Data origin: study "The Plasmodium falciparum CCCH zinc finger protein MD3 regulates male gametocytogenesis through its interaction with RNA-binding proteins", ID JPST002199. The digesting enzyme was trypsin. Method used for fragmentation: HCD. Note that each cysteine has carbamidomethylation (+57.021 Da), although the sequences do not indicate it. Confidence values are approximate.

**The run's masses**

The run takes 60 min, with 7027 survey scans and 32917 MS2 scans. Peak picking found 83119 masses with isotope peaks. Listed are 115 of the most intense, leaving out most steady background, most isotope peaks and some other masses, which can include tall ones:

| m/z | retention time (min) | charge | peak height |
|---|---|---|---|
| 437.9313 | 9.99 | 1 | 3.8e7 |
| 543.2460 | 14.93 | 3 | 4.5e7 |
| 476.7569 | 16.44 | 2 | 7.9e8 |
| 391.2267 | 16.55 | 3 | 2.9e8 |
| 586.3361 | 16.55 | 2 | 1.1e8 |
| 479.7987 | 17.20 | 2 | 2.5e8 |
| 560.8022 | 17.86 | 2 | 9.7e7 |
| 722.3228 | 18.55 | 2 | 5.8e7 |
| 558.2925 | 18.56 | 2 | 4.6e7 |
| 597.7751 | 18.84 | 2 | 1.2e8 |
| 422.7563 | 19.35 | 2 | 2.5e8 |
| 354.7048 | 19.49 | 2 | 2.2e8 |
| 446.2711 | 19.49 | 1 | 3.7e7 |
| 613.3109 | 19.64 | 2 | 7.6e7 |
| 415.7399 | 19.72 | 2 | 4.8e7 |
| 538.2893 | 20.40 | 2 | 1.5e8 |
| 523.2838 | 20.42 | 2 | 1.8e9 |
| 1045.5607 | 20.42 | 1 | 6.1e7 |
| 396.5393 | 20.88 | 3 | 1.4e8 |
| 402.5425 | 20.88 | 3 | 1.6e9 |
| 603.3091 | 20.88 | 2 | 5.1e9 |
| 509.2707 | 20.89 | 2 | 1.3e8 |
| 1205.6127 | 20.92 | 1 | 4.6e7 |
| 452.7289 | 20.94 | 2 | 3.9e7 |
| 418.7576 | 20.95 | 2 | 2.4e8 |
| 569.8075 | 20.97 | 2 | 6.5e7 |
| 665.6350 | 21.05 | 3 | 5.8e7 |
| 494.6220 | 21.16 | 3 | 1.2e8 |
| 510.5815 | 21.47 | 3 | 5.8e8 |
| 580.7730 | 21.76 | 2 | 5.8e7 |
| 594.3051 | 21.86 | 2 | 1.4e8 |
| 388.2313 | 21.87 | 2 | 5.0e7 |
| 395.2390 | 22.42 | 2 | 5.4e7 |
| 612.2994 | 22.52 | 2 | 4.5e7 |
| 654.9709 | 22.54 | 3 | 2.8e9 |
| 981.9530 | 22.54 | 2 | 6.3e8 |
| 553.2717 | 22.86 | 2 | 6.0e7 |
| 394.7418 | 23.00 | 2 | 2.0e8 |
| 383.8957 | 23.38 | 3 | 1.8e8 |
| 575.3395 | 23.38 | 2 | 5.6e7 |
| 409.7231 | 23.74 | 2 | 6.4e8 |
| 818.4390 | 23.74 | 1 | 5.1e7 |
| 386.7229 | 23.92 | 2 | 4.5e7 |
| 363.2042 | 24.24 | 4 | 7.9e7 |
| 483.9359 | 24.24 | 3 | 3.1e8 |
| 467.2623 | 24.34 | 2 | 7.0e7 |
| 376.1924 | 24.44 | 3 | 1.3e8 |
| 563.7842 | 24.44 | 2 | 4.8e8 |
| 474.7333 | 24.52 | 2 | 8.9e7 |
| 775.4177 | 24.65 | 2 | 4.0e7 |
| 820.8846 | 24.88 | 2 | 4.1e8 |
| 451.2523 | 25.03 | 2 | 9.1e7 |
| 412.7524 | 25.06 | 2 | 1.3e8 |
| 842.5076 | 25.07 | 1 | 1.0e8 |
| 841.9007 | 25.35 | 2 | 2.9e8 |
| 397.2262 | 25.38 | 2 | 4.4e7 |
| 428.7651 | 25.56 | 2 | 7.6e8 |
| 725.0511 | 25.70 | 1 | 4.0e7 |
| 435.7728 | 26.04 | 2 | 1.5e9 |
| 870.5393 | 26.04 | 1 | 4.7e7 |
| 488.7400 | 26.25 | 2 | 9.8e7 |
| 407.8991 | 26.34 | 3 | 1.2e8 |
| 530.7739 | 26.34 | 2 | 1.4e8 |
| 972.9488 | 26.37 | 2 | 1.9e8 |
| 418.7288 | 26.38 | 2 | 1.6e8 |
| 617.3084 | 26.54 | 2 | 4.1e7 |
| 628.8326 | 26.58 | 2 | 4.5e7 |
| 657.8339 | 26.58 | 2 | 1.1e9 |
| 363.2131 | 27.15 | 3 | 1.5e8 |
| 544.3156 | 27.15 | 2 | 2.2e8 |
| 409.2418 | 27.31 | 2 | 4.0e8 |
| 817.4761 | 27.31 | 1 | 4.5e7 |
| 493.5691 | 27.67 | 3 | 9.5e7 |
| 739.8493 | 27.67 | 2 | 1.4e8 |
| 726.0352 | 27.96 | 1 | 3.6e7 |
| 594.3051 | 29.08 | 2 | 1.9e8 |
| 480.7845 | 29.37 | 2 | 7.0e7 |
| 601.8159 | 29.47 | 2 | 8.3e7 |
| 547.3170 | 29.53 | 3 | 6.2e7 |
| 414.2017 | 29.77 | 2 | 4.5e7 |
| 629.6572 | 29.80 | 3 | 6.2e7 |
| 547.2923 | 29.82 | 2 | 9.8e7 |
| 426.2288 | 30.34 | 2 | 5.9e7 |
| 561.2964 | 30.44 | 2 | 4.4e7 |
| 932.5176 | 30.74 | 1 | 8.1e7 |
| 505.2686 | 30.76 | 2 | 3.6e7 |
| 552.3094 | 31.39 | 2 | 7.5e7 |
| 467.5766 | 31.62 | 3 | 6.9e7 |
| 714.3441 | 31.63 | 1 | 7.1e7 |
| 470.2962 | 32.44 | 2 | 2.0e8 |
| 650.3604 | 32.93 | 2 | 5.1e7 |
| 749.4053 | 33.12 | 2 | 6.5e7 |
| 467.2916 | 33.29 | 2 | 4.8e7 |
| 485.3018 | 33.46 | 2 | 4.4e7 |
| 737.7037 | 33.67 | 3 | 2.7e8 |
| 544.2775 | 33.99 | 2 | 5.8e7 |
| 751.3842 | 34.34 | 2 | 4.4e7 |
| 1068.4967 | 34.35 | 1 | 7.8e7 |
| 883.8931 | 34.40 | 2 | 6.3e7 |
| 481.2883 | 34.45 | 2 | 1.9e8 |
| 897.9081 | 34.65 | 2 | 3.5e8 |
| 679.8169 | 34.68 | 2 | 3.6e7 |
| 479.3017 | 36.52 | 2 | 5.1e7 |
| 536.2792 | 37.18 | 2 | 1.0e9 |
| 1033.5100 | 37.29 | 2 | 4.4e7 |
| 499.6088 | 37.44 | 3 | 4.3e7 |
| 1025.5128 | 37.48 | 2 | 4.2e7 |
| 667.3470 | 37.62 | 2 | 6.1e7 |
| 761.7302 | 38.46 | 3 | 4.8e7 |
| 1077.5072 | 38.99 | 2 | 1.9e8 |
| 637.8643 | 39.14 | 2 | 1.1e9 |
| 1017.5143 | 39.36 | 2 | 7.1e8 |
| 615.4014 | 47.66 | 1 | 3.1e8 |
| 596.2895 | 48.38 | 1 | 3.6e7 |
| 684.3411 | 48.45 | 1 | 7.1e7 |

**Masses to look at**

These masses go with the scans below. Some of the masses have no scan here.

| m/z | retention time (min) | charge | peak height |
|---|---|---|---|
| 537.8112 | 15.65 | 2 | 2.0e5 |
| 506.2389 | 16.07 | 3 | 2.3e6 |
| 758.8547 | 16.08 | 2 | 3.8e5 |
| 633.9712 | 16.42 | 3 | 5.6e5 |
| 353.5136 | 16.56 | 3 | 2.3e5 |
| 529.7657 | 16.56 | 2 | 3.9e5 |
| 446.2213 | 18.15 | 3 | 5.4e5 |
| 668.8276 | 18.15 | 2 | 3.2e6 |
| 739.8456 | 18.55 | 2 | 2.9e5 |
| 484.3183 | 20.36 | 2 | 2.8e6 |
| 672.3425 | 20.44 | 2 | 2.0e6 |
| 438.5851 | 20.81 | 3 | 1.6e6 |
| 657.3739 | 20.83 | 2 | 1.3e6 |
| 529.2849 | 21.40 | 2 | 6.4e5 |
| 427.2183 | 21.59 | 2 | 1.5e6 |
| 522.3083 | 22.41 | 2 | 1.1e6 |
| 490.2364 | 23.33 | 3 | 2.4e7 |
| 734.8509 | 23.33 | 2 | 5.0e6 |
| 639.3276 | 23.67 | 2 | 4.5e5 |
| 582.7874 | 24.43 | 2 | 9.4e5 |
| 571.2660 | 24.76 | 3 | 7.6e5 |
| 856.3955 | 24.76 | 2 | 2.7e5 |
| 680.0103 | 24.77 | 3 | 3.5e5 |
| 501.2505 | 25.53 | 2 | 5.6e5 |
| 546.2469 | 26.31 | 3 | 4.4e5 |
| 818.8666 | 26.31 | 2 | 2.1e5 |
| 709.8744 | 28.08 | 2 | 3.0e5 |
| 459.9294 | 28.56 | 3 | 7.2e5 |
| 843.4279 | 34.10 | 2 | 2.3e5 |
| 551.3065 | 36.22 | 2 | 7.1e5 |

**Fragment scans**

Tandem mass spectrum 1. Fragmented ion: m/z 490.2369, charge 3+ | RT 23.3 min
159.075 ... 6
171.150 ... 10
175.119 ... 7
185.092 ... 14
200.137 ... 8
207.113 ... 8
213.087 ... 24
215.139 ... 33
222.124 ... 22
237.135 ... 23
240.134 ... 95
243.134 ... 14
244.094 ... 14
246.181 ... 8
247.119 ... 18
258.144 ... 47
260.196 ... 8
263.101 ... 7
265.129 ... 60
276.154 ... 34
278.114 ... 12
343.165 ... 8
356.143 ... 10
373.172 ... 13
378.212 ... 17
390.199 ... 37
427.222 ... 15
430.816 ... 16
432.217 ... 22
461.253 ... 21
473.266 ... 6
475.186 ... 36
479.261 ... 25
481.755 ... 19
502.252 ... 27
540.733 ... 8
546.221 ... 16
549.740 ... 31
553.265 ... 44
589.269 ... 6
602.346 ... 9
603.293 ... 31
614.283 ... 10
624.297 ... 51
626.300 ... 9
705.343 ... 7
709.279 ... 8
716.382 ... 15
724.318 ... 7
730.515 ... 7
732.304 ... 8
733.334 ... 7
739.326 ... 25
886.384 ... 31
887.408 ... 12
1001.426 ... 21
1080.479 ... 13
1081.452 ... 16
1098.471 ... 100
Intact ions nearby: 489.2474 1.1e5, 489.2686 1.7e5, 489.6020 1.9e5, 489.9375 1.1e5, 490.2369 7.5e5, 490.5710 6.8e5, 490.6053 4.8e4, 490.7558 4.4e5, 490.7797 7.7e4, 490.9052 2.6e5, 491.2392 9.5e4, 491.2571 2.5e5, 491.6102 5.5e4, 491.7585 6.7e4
Fragment matches: y2 276.154 | y3 390.199 | y4 553.265 | y5 624.297 | y6 739.326 | y7 886.384 | y8 1001.426 | y9 1098.471 | y9^2 549.740 | b2 243.134 | y2-H2O 258.144 | y3-NH3 373.172 | y9-NH3 1081.452 | y9-H2O^2 540.733 | a2 215.139 | internal PD-CO 185.092 | internal PD 213.087 | internal NE 244.094 | internal DF 263.101 | internal YN 278.114 | internal PDFDA 546.221 | internal PDFDAY 709.279
Candidate peptides:
1. IEKPDFDAYNEK, probability 0.99

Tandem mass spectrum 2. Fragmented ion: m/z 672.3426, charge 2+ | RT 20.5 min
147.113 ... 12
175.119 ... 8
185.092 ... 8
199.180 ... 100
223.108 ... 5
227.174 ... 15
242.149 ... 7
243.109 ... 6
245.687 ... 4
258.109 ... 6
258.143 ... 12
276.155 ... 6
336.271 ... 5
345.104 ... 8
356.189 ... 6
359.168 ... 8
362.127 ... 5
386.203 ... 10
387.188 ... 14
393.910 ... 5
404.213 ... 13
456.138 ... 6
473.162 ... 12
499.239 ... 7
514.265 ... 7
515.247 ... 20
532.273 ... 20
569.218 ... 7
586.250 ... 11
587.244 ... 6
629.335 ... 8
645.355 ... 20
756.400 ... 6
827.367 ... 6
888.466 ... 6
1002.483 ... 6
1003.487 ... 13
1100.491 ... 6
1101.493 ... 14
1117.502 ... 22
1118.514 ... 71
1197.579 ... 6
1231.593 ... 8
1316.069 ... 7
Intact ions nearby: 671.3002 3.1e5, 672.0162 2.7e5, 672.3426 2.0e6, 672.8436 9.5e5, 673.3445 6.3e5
Fragment matches: y1 147.113 | y2 276.155 | y3 404.213 | y4 532.273 | y5 645.355 | y8 1002.483 | y9 1117.502 | b2 227.174 | b10 1197.579 | y2-H2O 258.143 | y3-H2O 386.203 | y3-NH3 387.188 | y4-H2O 514.265 | y4-NH3 515.247 | y9-NH3 1100.491 | a2 199.180 | internal QL 242.149 | internal NQ 243.109 | internal QE 258.109 | internal DDN 345.104 | internal DDNQ 473.162
Candidate peptides:
1. IIDDNQLQQEK, probability 0.99

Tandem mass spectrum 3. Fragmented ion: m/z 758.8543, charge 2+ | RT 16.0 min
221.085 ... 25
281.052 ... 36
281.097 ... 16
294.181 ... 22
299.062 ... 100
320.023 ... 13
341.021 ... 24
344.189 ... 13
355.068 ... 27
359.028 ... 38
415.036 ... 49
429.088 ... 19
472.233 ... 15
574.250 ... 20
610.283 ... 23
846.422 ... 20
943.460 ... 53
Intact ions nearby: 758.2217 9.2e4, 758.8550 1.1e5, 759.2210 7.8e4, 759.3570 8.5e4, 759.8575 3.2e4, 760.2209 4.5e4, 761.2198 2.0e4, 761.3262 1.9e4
Fragment matches: y2 294.181 | y5 610.283 | y7 846.422 | y8 943.460 | y8^2 472.233 | b3 344.189 | b5 574.250
Candidate peptides:
1. SKQDDPHVSNDFK, probability 0.90

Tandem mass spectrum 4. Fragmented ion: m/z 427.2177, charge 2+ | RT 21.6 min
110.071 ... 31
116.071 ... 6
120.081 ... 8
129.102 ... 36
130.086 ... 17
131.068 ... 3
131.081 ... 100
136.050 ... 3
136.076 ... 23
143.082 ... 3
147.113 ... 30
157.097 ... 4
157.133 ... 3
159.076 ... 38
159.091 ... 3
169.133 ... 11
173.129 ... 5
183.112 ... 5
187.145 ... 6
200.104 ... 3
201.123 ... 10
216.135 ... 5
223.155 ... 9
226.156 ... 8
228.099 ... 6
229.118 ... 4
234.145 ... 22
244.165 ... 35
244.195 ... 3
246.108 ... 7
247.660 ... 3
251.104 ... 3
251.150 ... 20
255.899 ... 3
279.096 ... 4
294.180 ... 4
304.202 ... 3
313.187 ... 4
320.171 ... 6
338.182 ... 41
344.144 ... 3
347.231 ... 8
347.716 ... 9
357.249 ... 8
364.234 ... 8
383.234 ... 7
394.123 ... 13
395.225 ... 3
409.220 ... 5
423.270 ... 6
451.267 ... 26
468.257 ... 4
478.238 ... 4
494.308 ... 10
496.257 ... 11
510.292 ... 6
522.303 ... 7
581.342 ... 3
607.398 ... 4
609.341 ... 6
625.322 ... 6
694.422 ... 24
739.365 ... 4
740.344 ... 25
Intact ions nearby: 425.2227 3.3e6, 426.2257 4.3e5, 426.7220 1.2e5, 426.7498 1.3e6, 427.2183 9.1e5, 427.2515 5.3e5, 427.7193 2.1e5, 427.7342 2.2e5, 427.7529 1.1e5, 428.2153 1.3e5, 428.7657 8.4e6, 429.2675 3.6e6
Fragment matches: y1 147.113 | y2 234.145 | y3 347.231 | y4 510.292 | y5 625.322 | y6 740.344 | b2 229.118 | b3 344.144 | y1-H2O 129.102 | y1-NH3 130.086 | y2-H2O 216.135 | a2 201.123 | internal DDY 394.123 | Imm-Y 136.076
Candidate peptides:
1. IDDYLSK, probability 0.98
Likely interfering peptide: SASLHLPK, 2+, precursor 426.75. Ions: b2 159.076 | y2 244.165 | b3 246.108 | y3 357.249 | y4 494.308 | y6 694.422

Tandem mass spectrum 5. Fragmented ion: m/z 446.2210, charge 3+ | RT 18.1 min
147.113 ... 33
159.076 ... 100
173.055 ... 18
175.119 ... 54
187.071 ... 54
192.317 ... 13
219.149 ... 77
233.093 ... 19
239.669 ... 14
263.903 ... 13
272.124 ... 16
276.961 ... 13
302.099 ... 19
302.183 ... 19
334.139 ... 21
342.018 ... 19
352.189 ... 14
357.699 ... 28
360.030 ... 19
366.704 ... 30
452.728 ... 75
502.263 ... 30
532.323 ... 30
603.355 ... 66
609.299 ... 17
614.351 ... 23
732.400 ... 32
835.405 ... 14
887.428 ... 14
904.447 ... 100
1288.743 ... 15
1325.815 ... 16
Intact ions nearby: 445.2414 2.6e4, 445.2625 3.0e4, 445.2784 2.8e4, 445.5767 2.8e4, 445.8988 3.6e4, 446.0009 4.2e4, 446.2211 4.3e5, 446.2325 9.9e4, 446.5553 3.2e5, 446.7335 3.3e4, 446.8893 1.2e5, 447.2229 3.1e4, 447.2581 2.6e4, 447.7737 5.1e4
Fragment matches: y1 175.119 | y4 532.323 | y5 603.355 | y5^2 302.183 | y6 732.400 | y6^2 366.704 | y8 904.447 | y8^2 452.728 | y9^2 502.263 | b2 187.071 | b3 334.139 | y6-H2O^2 357.699 | y8-NH3 887.428 | a2 159.076 | internal GD 173.055 | internal VGD 272.124 | internal GDE 302.099
Candidate peptides:
1. DAFVGDEAQTKR, probability 0.99

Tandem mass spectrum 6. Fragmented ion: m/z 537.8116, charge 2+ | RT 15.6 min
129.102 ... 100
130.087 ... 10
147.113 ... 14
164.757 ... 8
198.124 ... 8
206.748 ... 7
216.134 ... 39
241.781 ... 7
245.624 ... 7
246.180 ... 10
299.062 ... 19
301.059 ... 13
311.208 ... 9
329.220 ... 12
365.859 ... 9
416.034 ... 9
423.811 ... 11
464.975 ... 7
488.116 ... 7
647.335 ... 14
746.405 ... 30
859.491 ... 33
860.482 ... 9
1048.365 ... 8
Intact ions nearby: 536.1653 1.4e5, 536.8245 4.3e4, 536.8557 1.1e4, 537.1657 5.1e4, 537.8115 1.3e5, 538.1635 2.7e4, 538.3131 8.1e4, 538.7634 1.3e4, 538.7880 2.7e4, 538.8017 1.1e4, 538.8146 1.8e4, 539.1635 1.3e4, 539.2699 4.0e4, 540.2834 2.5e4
Fragment matches: y1 147.113 | y2 246.180 | y6 647.335 | y7 746.405 | y8 859.491 | b2 216.134 | b3 329.220 | y1-H2O 129.102 | y1-NH3 130.087 | b2-H2O 198.124 | b3-H2O 311.208
Candidate peptides:
1. SKIVNSAEVK, probability 0.95

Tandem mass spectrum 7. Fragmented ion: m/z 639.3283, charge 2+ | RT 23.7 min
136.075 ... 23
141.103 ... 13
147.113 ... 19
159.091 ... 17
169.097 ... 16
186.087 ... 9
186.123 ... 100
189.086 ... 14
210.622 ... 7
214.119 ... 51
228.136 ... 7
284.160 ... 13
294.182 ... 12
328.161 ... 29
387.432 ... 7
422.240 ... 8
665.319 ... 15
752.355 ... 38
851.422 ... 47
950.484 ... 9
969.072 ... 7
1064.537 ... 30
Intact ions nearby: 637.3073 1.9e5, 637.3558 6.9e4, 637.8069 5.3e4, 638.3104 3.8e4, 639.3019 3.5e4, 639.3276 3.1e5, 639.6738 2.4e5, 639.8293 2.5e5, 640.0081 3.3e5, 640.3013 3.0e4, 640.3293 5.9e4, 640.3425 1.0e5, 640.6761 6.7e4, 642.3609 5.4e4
Fragment matches: y1 147.113 | y2 294.182 | y3 422.240 | y5 665.319 | y6 752.355 | y7 851.422 | y8 950.484 | y9 1064.537 | b2 214.119 | b3 328.161 | a2 186.123
Candidate peptides:
1. NVNVVSNEQFK, probability 0.99

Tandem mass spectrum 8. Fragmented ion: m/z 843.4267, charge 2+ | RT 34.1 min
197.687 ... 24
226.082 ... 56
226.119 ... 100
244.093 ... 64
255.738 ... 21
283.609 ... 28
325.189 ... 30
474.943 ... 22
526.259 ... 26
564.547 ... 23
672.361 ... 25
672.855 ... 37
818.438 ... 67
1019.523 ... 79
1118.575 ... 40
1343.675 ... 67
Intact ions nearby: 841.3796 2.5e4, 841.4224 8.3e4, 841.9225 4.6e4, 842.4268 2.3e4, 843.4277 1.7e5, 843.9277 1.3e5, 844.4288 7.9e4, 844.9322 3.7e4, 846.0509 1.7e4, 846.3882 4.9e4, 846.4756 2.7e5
Fragment matches: y7 818.438 | y9 1019.523 | y10 1118.575 | y12 1343.675 | y12^2 672.361 | b2 244.093 | b2-H2O 226.082 | internal PQ 226.119 | internal VPQ 325.189 | internal PQVSN 526.259
Candidate peptides:
1. ENVPQVSNPFQGIEK, probability 0.90

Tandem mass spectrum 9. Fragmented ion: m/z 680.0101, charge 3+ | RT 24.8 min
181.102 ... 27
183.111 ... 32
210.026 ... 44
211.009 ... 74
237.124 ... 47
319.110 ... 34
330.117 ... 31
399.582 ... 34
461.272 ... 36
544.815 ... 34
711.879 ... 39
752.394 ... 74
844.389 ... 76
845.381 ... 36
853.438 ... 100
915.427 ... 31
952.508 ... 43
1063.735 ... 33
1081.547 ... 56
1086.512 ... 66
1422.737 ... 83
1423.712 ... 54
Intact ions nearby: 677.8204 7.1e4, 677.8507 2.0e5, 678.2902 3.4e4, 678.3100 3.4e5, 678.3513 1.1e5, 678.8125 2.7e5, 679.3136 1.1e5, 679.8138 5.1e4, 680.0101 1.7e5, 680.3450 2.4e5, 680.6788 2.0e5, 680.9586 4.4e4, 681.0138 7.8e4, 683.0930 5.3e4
Fragment matches: y4 461.272 | y6 752.394 | y7 853.438 | y8 952.508 | y9 1081.547 | y12 1422.737 | y12^2 711.879 | b8 844.389 | b10 1086.512
Candidate peptides:
1. SGVDEKPMIEVTYQGEKK, probability 0.90

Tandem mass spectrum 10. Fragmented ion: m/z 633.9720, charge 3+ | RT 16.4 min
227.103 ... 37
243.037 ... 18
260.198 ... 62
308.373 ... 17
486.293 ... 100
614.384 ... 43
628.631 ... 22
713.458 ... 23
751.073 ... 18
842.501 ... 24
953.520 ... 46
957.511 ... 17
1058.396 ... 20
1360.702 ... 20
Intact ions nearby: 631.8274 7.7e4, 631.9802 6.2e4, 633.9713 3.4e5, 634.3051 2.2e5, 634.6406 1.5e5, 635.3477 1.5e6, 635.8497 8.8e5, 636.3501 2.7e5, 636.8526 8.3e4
Fragment matches: y2 260.198 | y4 486.293 | y5 614.384 | y6 713.458 | y7 842.501 | internal PE 227.103
Candidate peptides:
1. KENNNNNDDEVKPELK, probability 0.90

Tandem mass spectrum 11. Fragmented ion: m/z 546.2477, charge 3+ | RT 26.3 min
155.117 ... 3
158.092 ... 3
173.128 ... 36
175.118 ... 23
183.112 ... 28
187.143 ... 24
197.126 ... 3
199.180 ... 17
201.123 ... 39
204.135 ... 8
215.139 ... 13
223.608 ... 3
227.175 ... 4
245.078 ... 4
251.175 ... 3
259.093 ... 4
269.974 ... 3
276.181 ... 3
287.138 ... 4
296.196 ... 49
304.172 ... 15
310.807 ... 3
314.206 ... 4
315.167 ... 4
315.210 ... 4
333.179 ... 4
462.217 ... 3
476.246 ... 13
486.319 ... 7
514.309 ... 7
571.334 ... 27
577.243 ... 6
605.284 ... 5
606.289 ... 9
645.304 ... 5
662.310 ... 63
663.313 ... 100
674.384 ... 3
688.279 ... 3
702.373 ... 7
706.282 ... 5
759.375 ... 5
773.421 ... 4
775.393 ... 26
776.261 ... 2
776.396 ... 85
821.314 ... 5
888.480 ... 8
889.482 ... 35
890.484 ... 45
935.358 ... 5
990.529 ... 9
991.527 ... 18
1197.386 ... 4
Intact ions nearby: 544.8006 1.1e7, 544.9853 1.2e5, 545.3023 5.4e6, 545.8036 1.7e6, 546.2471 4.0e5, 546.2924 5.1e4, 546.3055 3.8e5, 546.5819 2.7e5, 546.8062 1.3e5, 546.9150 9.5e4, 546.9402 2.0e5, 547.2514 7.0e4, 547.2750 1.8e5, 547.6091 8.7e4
Fragment matches: y2 204.135 | y3 333.179 | y4 462.217 | y5 577.243 | y6 706.282 | y7 821.314 | y8 935.358 | b2 304.172 | b4 514.309 | b5 571.334 | b6 702.373 | y3-H2O 315.167 | y6-H2O 688.279 | a2 276.181 | a4 486.319
Candidate peptides:
1. RFPLGMNDEDEEGK, probability 0.90

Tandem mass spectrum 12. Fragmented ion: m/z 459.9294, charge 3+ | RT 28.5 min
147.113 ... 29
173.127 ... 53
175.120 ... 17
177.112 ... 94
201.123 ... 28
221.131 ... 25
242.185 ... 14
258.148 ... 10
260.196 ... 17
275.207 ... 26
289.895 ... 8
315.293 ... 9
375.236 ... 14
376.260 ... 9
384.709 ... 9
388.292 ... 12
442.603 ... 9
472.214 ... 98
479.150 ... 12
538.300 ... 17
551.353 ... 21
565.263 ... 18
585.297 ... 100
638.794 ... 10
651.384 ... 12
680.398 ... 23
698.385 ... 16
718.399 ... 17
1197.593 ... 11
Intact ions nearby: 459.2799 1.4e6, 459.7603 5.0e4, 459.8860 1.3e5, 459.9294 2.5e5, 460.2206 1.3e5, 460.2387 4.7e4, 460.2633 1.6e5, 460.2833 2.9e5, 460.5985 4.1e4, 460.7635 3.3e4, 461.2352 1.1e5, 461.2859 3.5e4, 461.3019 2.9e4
Fragment matches: y1 147.113 | y2 275.207 | y3 388.292 | y4 551.353 | y5 680.398 | b4 472.214 | b5 585.297 | b6 698.385 | y9-NH3^2 538.300 | internal LK 242.185
Candidate peptides:
1. ERADLIEYLKK, probability 0.99

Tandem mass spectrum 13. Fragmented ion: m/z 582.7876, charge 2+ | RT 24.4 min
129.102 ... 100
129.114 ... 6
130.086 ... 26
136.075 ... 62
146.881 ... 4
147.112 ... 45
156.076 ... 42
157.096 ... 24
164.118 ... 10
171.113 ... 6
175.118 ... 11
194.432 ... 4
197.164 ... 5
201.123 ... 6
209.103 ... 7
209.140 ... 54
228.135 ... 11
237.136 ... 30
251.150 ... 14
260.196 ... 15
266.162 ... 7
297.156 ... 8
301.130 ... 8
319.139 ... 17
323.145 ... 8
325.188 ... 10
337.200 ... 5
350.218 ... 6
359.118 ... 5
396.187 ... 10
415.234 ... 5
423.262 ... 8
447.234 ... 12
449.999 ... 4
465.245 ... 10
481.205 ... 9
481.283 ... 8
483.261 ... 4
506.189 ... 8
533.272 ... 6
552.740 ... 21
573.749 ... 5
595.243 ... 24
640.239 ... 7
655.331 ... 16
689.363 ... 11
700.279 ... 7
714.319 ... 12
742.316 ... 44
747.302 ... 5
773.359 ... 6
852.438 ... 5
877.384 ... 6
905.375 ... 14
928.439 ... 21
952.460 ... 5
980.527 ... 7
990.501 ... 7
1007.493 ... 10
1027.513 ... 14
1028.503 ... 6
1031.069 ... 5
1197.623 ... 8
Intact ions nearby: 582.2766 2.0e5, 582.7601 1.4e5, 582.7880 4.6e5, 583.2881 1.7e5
Fragment matches: y1 147.112 | y2 260.196 | y3 423.262 | y7 928.439 | y8 1027.513 | b2 237.136 | b4 481.205 | b5 595.243 | b6 742.316 | b7 905.375 | y1-H2O 129.102 | y1-NH3 130.086 | a2 209.140 | a6 714.319 | a7 877.384 | internal EDN 359.118 | internal EDNF 506.189 | Imm-Y 136.075
Candidate peptides:
1. HVEDNFYIK, probability 0.99

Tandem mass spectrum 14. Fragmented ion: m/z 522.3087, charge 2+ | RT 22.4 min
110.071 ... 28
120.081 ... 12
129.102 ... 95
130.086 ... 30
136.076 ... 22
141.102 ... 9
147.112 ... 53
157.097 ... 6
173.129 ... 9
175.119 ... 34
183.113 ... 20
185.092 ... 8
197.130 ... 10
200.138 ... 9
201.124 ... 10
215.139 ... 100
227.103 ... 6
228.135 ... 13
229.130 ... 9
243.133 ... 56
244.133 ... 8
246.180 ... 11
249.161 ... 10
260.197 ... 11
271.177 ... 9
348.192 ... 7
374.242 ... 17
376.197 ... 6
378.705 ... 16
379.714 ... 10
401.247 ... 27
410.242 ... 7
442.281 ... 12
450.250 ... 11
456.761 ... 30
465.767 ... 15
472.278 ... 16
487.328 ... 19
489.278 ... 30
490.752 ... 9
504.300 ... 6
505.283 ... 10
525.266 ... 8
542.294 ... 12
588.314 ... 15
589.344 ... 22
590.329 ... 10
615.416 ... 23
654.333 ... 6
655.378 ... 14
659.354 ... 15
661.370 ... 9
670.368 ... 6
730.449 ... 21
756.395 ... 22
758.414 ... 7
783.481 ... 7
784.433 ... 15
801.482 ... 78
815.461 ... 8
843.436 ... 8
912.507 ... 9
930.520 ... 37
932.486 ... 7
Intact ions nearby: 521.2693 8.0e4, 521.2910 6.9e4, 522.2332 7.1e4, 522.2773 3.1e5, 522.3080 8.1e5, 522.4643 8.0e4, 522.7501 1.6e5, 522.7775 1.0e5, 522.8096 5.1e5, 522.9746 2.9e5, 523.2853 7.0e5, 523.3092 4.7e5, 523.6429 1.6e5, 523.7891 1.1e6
Fragment matches: y1 147.112 | y2 260.197 | y3 374.242 | y4 487.328 | y5 615.416 | y6 730.449 | y7 801.482 | y7^2 401.247 | y8 930.520 | y8^2 465.767 | b2 243.133 | b6 670.368 | b7 784.433 | y1-H2O 129.102 | y1-NH3 130.086 | y7-H2O 783.481 | y8-H2O 912.507 | y8-H2O^2 456.761 | a2 215.139 | internal LN-CO 200.138 | internal LN 228.135
Candidate peptides:
1. LEADKLNIK, probability 0.99
Likely interfering peptide: LSSPATLNSR, 2+, precursor 523.29. Ions: y1 175.119 | b2 201.124 | y3 376.197 | y4 489.278 | y5 590.329 | y7 758.414 | y9 932.486

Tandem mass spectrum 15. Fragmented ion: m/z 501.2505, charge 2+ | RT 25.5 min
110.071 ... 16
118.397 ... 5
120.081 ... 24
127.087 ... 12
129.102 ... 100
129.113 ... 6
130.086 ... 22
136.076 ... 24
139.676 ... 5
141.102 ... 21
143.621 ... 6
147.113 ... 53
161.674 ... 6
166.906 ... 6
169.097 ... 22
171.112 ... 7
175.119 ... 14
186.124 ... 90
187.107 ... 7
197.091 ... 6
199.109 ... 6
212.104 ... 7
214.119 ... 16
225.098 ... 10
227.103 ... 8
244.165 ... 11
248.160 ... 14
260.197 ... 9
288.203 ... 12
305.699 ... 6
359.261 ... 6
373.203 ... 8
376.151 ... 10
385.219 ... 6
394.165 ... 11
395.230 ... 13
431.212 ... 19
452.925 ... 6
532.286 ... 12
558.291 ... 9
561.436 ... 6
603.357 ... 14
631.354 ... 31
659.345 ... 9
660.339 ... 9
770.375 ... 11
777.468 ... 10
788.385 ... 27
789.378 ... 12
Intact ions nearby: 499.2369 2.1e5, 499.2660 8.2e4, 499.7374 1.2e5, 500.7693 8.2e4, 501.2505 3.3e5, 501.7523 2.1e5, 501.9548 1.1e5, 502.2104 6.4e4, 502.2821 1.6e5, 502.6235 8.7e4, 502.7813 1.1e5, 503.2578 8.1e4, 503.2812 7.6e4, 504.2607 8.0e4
Fragment matches: y1 147.113 | y2 248.160 | y3 395.230 | y4 558.291 | y5 659.345 | y6 788.385 | b2 214.119 | y1-H2O 129.102 | y1-NH3 130.086 | y6-H2O 770.375 | b2-NH3 197.091 | a2 186.124 | Imm-F 120.081 | Imm-Y 136.076
Candidate peptides:
1. NVETYFTK, probability 0.99

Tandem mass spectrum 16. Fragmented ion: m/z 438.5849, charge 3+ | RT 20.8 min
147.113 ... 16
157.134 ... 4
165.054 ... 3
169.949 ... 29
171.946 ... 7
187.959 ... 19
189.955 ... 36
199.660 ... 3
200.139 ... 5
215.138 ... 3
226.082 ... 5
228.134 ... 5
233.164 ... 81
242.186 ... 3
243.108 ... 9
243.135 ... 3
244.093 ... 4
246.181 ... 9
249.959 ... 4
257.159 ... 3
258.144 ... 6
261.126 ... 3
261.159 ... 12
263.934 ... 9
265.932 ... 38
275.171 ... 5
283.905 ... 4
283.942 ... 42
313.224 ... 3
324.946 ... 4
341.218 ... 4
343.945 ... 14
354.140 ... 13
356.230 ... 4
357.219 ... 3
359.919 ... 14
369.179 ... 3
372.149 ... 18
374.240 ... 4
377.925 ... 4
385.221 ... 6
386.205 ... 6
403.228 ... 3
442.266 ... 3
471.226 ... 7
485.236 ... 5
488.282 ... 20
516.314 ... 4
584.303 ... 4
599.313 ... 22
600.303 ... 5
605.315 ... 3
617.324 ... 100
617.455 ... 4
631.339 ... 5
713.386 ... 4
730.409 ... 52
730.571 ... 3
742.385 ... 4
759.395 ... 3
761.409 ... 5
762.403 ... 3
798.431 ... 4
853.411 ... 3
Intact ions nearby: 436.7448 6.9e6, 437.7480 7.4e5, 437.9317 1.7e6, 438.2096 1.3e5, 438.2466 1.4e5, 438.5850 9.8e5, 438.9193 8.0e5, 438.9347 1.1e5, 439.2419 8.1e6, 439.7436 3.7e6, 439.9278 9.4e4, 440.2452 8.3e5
Fragment matches: y1 147.113 | y2 275.171 | y3 403.228 | y4 516.314 | y5 631.339 | y6 759.395 | b2 242.186 | b3 313.224 | b7 798.431 | y2-H2O 257.159 | y2-NH3 258.144 | y3-H2O 385.221 | y3-NH3 386.205
Candidate peptides:
1. LKAIEQDLQQK, probability 0.90

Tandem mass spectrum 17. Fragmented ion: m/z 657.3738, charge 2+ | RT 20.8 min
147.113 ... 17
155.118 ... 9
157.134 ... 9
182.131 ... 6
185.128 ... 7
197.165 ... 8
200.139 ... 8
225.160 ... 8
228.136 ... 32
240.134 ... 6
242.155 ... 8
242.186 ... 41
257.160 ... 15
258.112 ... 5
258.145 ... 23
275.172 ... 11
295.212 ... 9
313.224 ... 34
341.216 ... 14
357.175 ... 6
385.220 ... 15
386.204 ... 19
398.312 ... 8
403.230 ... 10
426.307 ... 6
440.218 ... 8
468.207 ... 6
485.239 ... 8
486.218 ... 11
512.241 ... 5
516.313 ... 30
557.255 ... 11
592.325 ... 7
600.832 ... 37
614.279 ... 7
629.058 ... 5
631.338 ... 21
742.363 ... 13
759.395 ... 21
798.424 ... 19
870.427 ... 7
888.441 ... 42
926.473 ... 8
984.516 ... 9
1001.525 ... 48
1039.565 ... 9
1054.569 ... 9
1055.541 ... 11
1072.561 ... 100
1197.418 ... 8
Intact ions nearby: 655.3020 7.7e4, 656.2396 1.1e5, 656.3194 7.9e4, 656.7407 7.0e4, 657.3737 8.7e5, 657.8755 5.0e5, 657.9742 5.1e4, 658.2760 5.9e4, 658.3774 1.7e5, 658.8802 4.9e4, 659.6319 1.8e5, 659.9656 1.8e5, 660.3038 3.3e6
Same neutral mass as scan 16, at another charge and at about the same time. Shared peaks include scan 16's b2, b3, y1, y2, y3, y4, y5 and y6.
Fragment matches: y1 147.113 | y2 275.172 | y3 403.230 | y4 516.313 | y5 631.338 | y6 759.395 | y7 888.441 | y8 1001.525 | y9 1072.561 | y10^2 600.832 | b2 242.186 | b3 313.224 | b4 426.307 | y2-H2O 257.160 | y2-NH3 258.145 | y3-H2O 385.220 | y3-NH3 386.204 | y7-H2O 870.427 | y9-NH3 1055.541 | y10-NH3^2 592.325 | b2-NH3 225.160 | b3-H2O 295.212 | a4 398.312 | internal AI-CO 157.134 | internal AI 185.128 | internal KA 200.139 | internal QDL 357.175 | internal QDLQ 485.239 | internal IEQD 486.218
Candidate peptides:
1. LKAIEQDLQQK, probability 0.99

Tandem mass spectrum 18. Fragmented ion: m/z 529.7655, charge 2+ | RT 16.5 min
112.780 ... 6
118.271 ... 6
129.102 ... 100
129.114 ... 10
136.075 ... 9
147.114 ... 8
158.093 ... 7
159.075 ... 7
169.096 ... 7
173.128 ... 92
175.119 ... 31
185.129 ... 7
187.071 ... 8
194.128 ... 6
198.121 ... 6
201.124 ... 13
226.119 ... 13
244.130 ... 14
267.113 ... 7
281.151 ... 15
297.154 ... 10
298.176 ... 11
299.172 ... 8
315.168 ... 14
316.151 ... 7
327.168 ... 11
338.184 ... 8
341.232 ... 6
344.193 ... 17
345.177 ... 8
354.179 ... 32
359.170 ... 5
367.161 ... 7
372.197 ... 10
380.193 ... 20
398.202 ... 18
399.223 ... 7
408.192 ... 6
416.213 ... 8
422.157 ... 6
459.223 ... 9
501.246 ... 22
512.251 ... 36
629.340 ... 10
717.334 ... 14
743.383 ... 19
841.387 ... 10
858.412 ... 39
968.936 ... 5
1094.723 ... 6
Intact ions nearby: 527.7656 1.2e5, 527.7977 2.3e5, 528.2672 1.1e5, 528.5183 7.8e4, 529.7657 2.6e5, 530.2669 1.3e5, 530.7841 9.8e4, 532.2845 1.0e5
Fragment matches: y1 175.119 | y2 338.184 | y3 501.246 | y4 629.340 | y5 743.383 | y5^2 372.197 | y6 858.412 | b2 201.124 | b3 316.151 | y1-NH3 158.093 | y6-NH3 841.387 | a2 173.128 | Imm-R 129.114 | Imm-Y 136.075
Candidate peptides:
1. SIDNKYYR, probability 0.99

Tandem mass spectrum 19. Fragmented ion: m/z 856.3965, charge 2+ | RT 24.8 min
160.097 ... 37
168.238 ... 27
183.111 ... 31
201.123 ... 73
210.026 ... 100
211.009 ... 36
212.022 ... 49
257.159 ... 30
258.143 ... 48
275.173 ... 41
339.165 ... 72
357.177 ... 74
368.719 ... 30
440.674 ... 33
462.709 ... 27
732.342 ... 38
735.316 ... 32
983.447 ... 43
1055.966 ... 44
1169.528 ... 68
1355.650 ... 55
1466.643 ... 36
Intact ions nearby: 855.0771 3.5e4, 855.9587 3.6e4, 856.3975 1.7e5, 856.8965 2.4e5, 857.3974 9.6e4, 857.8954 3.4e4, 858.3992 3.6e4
Fragment matches: y2 275.173 | y6 732.342 | y8 983.447 | y9 1169.528 | b3 357.177 | y2-H2O 257.159 | y2-NH3 258.143 | y11-NH3 1466.643 | b3-H2O 339.165 | a2 201.123
Candidate peptides:
1. EVQWWNHAQEEQK, probability 0.90

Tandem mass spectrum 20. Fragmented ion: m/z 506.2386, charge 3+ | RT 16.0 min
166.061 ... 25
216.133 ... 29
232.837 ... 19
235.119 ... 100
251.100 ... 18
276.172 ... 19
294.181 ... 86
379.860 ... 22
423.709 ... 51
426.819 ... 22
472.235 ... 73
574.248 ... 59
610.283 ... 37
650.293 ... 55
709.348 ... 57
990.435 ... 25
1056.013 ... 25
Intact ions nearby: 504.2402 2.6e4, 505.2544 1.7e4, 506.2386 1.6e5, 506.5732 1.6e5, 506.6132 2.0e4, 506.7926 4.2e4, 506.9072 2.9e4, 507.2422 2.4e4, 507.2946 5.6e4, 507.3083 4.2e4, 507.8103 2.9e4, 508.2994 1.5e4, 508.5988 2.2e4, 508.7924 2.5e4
The same neutral mass as scan 3, at another charge and at about the same time. Recurring here: scan 3's b5, y2, y5 and y8^2.
Fragment matches: y2 294.181 | y5 610.283 | y6 709.348 | y7^2 423.709 | y8^2 472.235 | b2 216.133 | b5 574.248 | y2-H2O 276.172 | internal PH 235.119 | internal PHVSND 650.293
Candidate peptides:
1. SKQDDPHVSNDFK, probability 0.99

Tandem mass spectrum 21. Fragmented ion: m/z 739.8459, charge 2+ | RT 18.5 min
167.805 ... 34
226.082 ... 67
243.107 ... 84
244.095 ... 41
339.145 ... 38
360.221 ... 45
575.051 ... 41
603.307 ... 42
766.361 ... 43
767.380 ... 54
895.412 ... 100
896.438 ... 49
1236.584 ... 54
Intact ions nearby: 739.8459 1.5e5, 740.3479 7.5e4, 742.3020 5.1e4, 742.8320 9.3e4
Fragment matches: y3 360.221 | y5 603.307 | y6 766.361 | y7 895.412 | y10 1236.584 | b2 243.107 | b2-NH3 226.082
Candidate peptides:
1. NQNNIEYNENVK, probability 0.90

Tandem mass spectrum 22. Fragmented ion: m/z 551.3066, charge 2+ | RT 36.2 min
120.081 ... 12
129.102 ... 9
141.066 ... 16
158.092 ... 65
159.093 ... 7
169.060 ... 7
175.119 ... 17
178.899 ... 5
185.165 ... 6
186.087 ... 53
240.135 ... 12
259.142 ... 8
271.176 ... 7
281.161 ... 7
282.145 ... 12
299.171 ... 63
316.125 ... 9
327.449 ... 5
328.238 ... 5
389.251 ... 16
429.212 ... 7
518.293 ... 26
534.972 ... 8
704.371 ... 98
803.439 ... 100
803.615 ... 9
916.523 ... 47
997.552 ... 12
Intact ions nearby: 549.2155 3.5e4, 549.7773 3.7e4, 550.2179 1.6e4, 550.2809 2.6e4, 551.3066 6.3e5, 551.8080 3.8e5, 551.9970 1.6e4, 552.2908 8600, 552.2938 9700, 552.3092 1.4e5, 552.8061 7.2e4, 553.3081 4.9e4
Fragment matches: y1 175.119 | y3 389.251 | y4 518.293 | y5 704.371 | y6 803.439 | y7 916.523 | b2 186.087 | b3 299.171 | y2-NH3 259.142 | b2-NH3 169.060 | b3-H2O 281.161 | b3-NH3 282.145 | a2 158.092 | a3 271.176 | internal WEL 429.212 | Imm-W 159.093
Candidate peptides:
1. NALVWELTR, probability 0.99

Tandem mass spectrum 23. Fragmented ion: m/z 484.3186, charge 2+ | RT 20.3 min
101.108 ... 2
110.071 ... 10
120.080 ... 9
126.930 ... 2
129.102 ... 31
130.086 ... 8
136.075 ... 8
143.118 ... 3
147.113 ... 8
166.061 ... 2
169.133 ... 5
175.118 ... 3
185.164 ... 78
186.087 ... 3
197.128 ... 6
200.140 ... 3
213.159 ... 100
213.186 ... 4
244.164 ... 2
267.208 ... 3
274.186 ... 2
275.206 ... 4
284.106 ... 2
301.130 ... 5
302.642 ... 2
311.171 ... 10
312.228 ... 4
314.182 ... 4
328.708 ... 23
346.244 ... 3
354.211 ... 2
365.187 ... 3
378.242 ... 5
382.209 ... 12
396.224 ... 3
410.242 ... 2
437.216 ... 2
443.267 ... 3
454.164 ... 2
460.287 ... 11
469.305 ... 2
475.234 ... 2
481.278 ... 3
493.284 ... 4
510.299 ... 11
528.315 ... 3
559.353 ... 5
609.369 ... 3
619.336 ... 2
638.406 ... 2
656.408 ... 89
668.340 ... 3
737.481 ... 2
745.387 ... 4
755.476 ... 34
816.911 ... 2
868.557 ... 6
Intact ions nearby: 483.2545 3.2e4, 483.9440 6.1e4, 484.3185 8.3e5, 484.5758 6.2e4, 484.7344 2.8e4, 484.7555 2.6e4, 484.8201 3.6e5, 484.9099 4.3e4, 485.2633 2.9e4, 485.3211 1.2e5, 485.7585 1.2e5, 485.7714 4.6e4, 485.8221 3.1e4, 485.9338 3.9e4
Fragment matches: y1 147.113 | y2 275.206 | y3 346.244 | y4 460.287 | y5 559.353 | y6 656.408 | y6^2 328.708 | y7 755.476 | y7^2 378.242 | y8 868.557 | b2 213.159 | b3 312.228 | y1-H2O 129.102 | y1-NH3 130.086 | a2 185.164 | internal VP-CO 169.133 | internal NA 186.087 | internal VP 197.128 | internal AK 200.140 | internal PVN 311.171 | internal NAK 314.182 | internal PVNA 382.209 | internal VPVN 410.242 | internal PVNAK 510.299 | Imm-K 101.108
Candidate peptides:
1. VLVPVNAKK, probability 0.99

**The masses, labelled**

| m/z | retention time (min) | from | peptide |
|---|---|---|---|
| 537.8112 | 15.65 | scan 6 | SKIVNSAEVK |
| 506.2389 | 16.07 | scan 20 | SKQDDPHVSNDFK |
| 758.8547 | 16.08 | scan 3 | SKQDDPHVSNDFK |
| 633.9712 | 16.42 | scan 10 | KENNNNNDDEVKPELK |
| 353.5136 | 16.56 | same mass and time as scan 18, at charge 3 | SIDNKYYR |
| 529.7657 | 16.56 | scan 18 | SIDNKYYR |
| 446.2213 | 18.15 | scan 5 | DAFVGDEAQTKR |
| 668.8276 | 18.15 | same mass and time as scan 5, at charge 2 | DAFVGDEAQTKR |
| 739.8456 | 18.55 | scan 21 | NQNNIEYNENVK |
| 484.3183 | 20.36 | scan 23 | VLVPVNAKK |
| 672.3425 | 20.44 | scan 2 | IIDDNQLQQEK |
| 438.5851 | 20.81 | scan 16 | LKAIEQDLQQK |
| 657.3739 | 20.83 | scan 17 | LKAIEQDLQQK |
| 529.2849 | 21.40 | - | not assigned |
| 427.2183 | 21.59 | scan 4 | IDDYLSK |
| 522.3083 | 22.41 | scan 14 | LEADKLNIK |
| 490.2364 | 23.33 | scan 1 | IEKPDFDAYNEK |
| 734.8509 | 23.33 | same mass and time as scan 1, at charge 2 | IEKPDFDAYNEK |
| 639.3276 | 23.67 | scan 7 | NVNVVSNEQFK |
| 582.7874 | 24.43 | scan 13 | HVEDNFYIK |
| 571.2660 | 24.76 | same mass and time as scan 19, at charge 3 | EVQWWNHAQEEQK |
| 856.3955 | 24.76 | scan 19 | EVQWWNHAQEEQK |
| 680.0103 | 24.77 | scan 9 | SGVDEKPMIEVTYQGEKK |
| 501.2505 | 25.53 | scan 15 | NVETYFTK |
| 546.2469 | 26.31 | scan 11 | RFPLGMNDEDEEGK |
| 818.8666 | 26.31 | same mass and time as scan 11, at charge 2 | RFPLGMNDEDEEGK |
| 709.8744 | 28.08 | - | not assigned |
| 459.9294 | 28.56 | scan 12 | ERADLIEYLKK |
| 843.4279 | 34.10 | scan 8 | ENVPQVSNPFQGIEK |
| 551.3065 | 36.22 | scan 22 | NALVWELTR |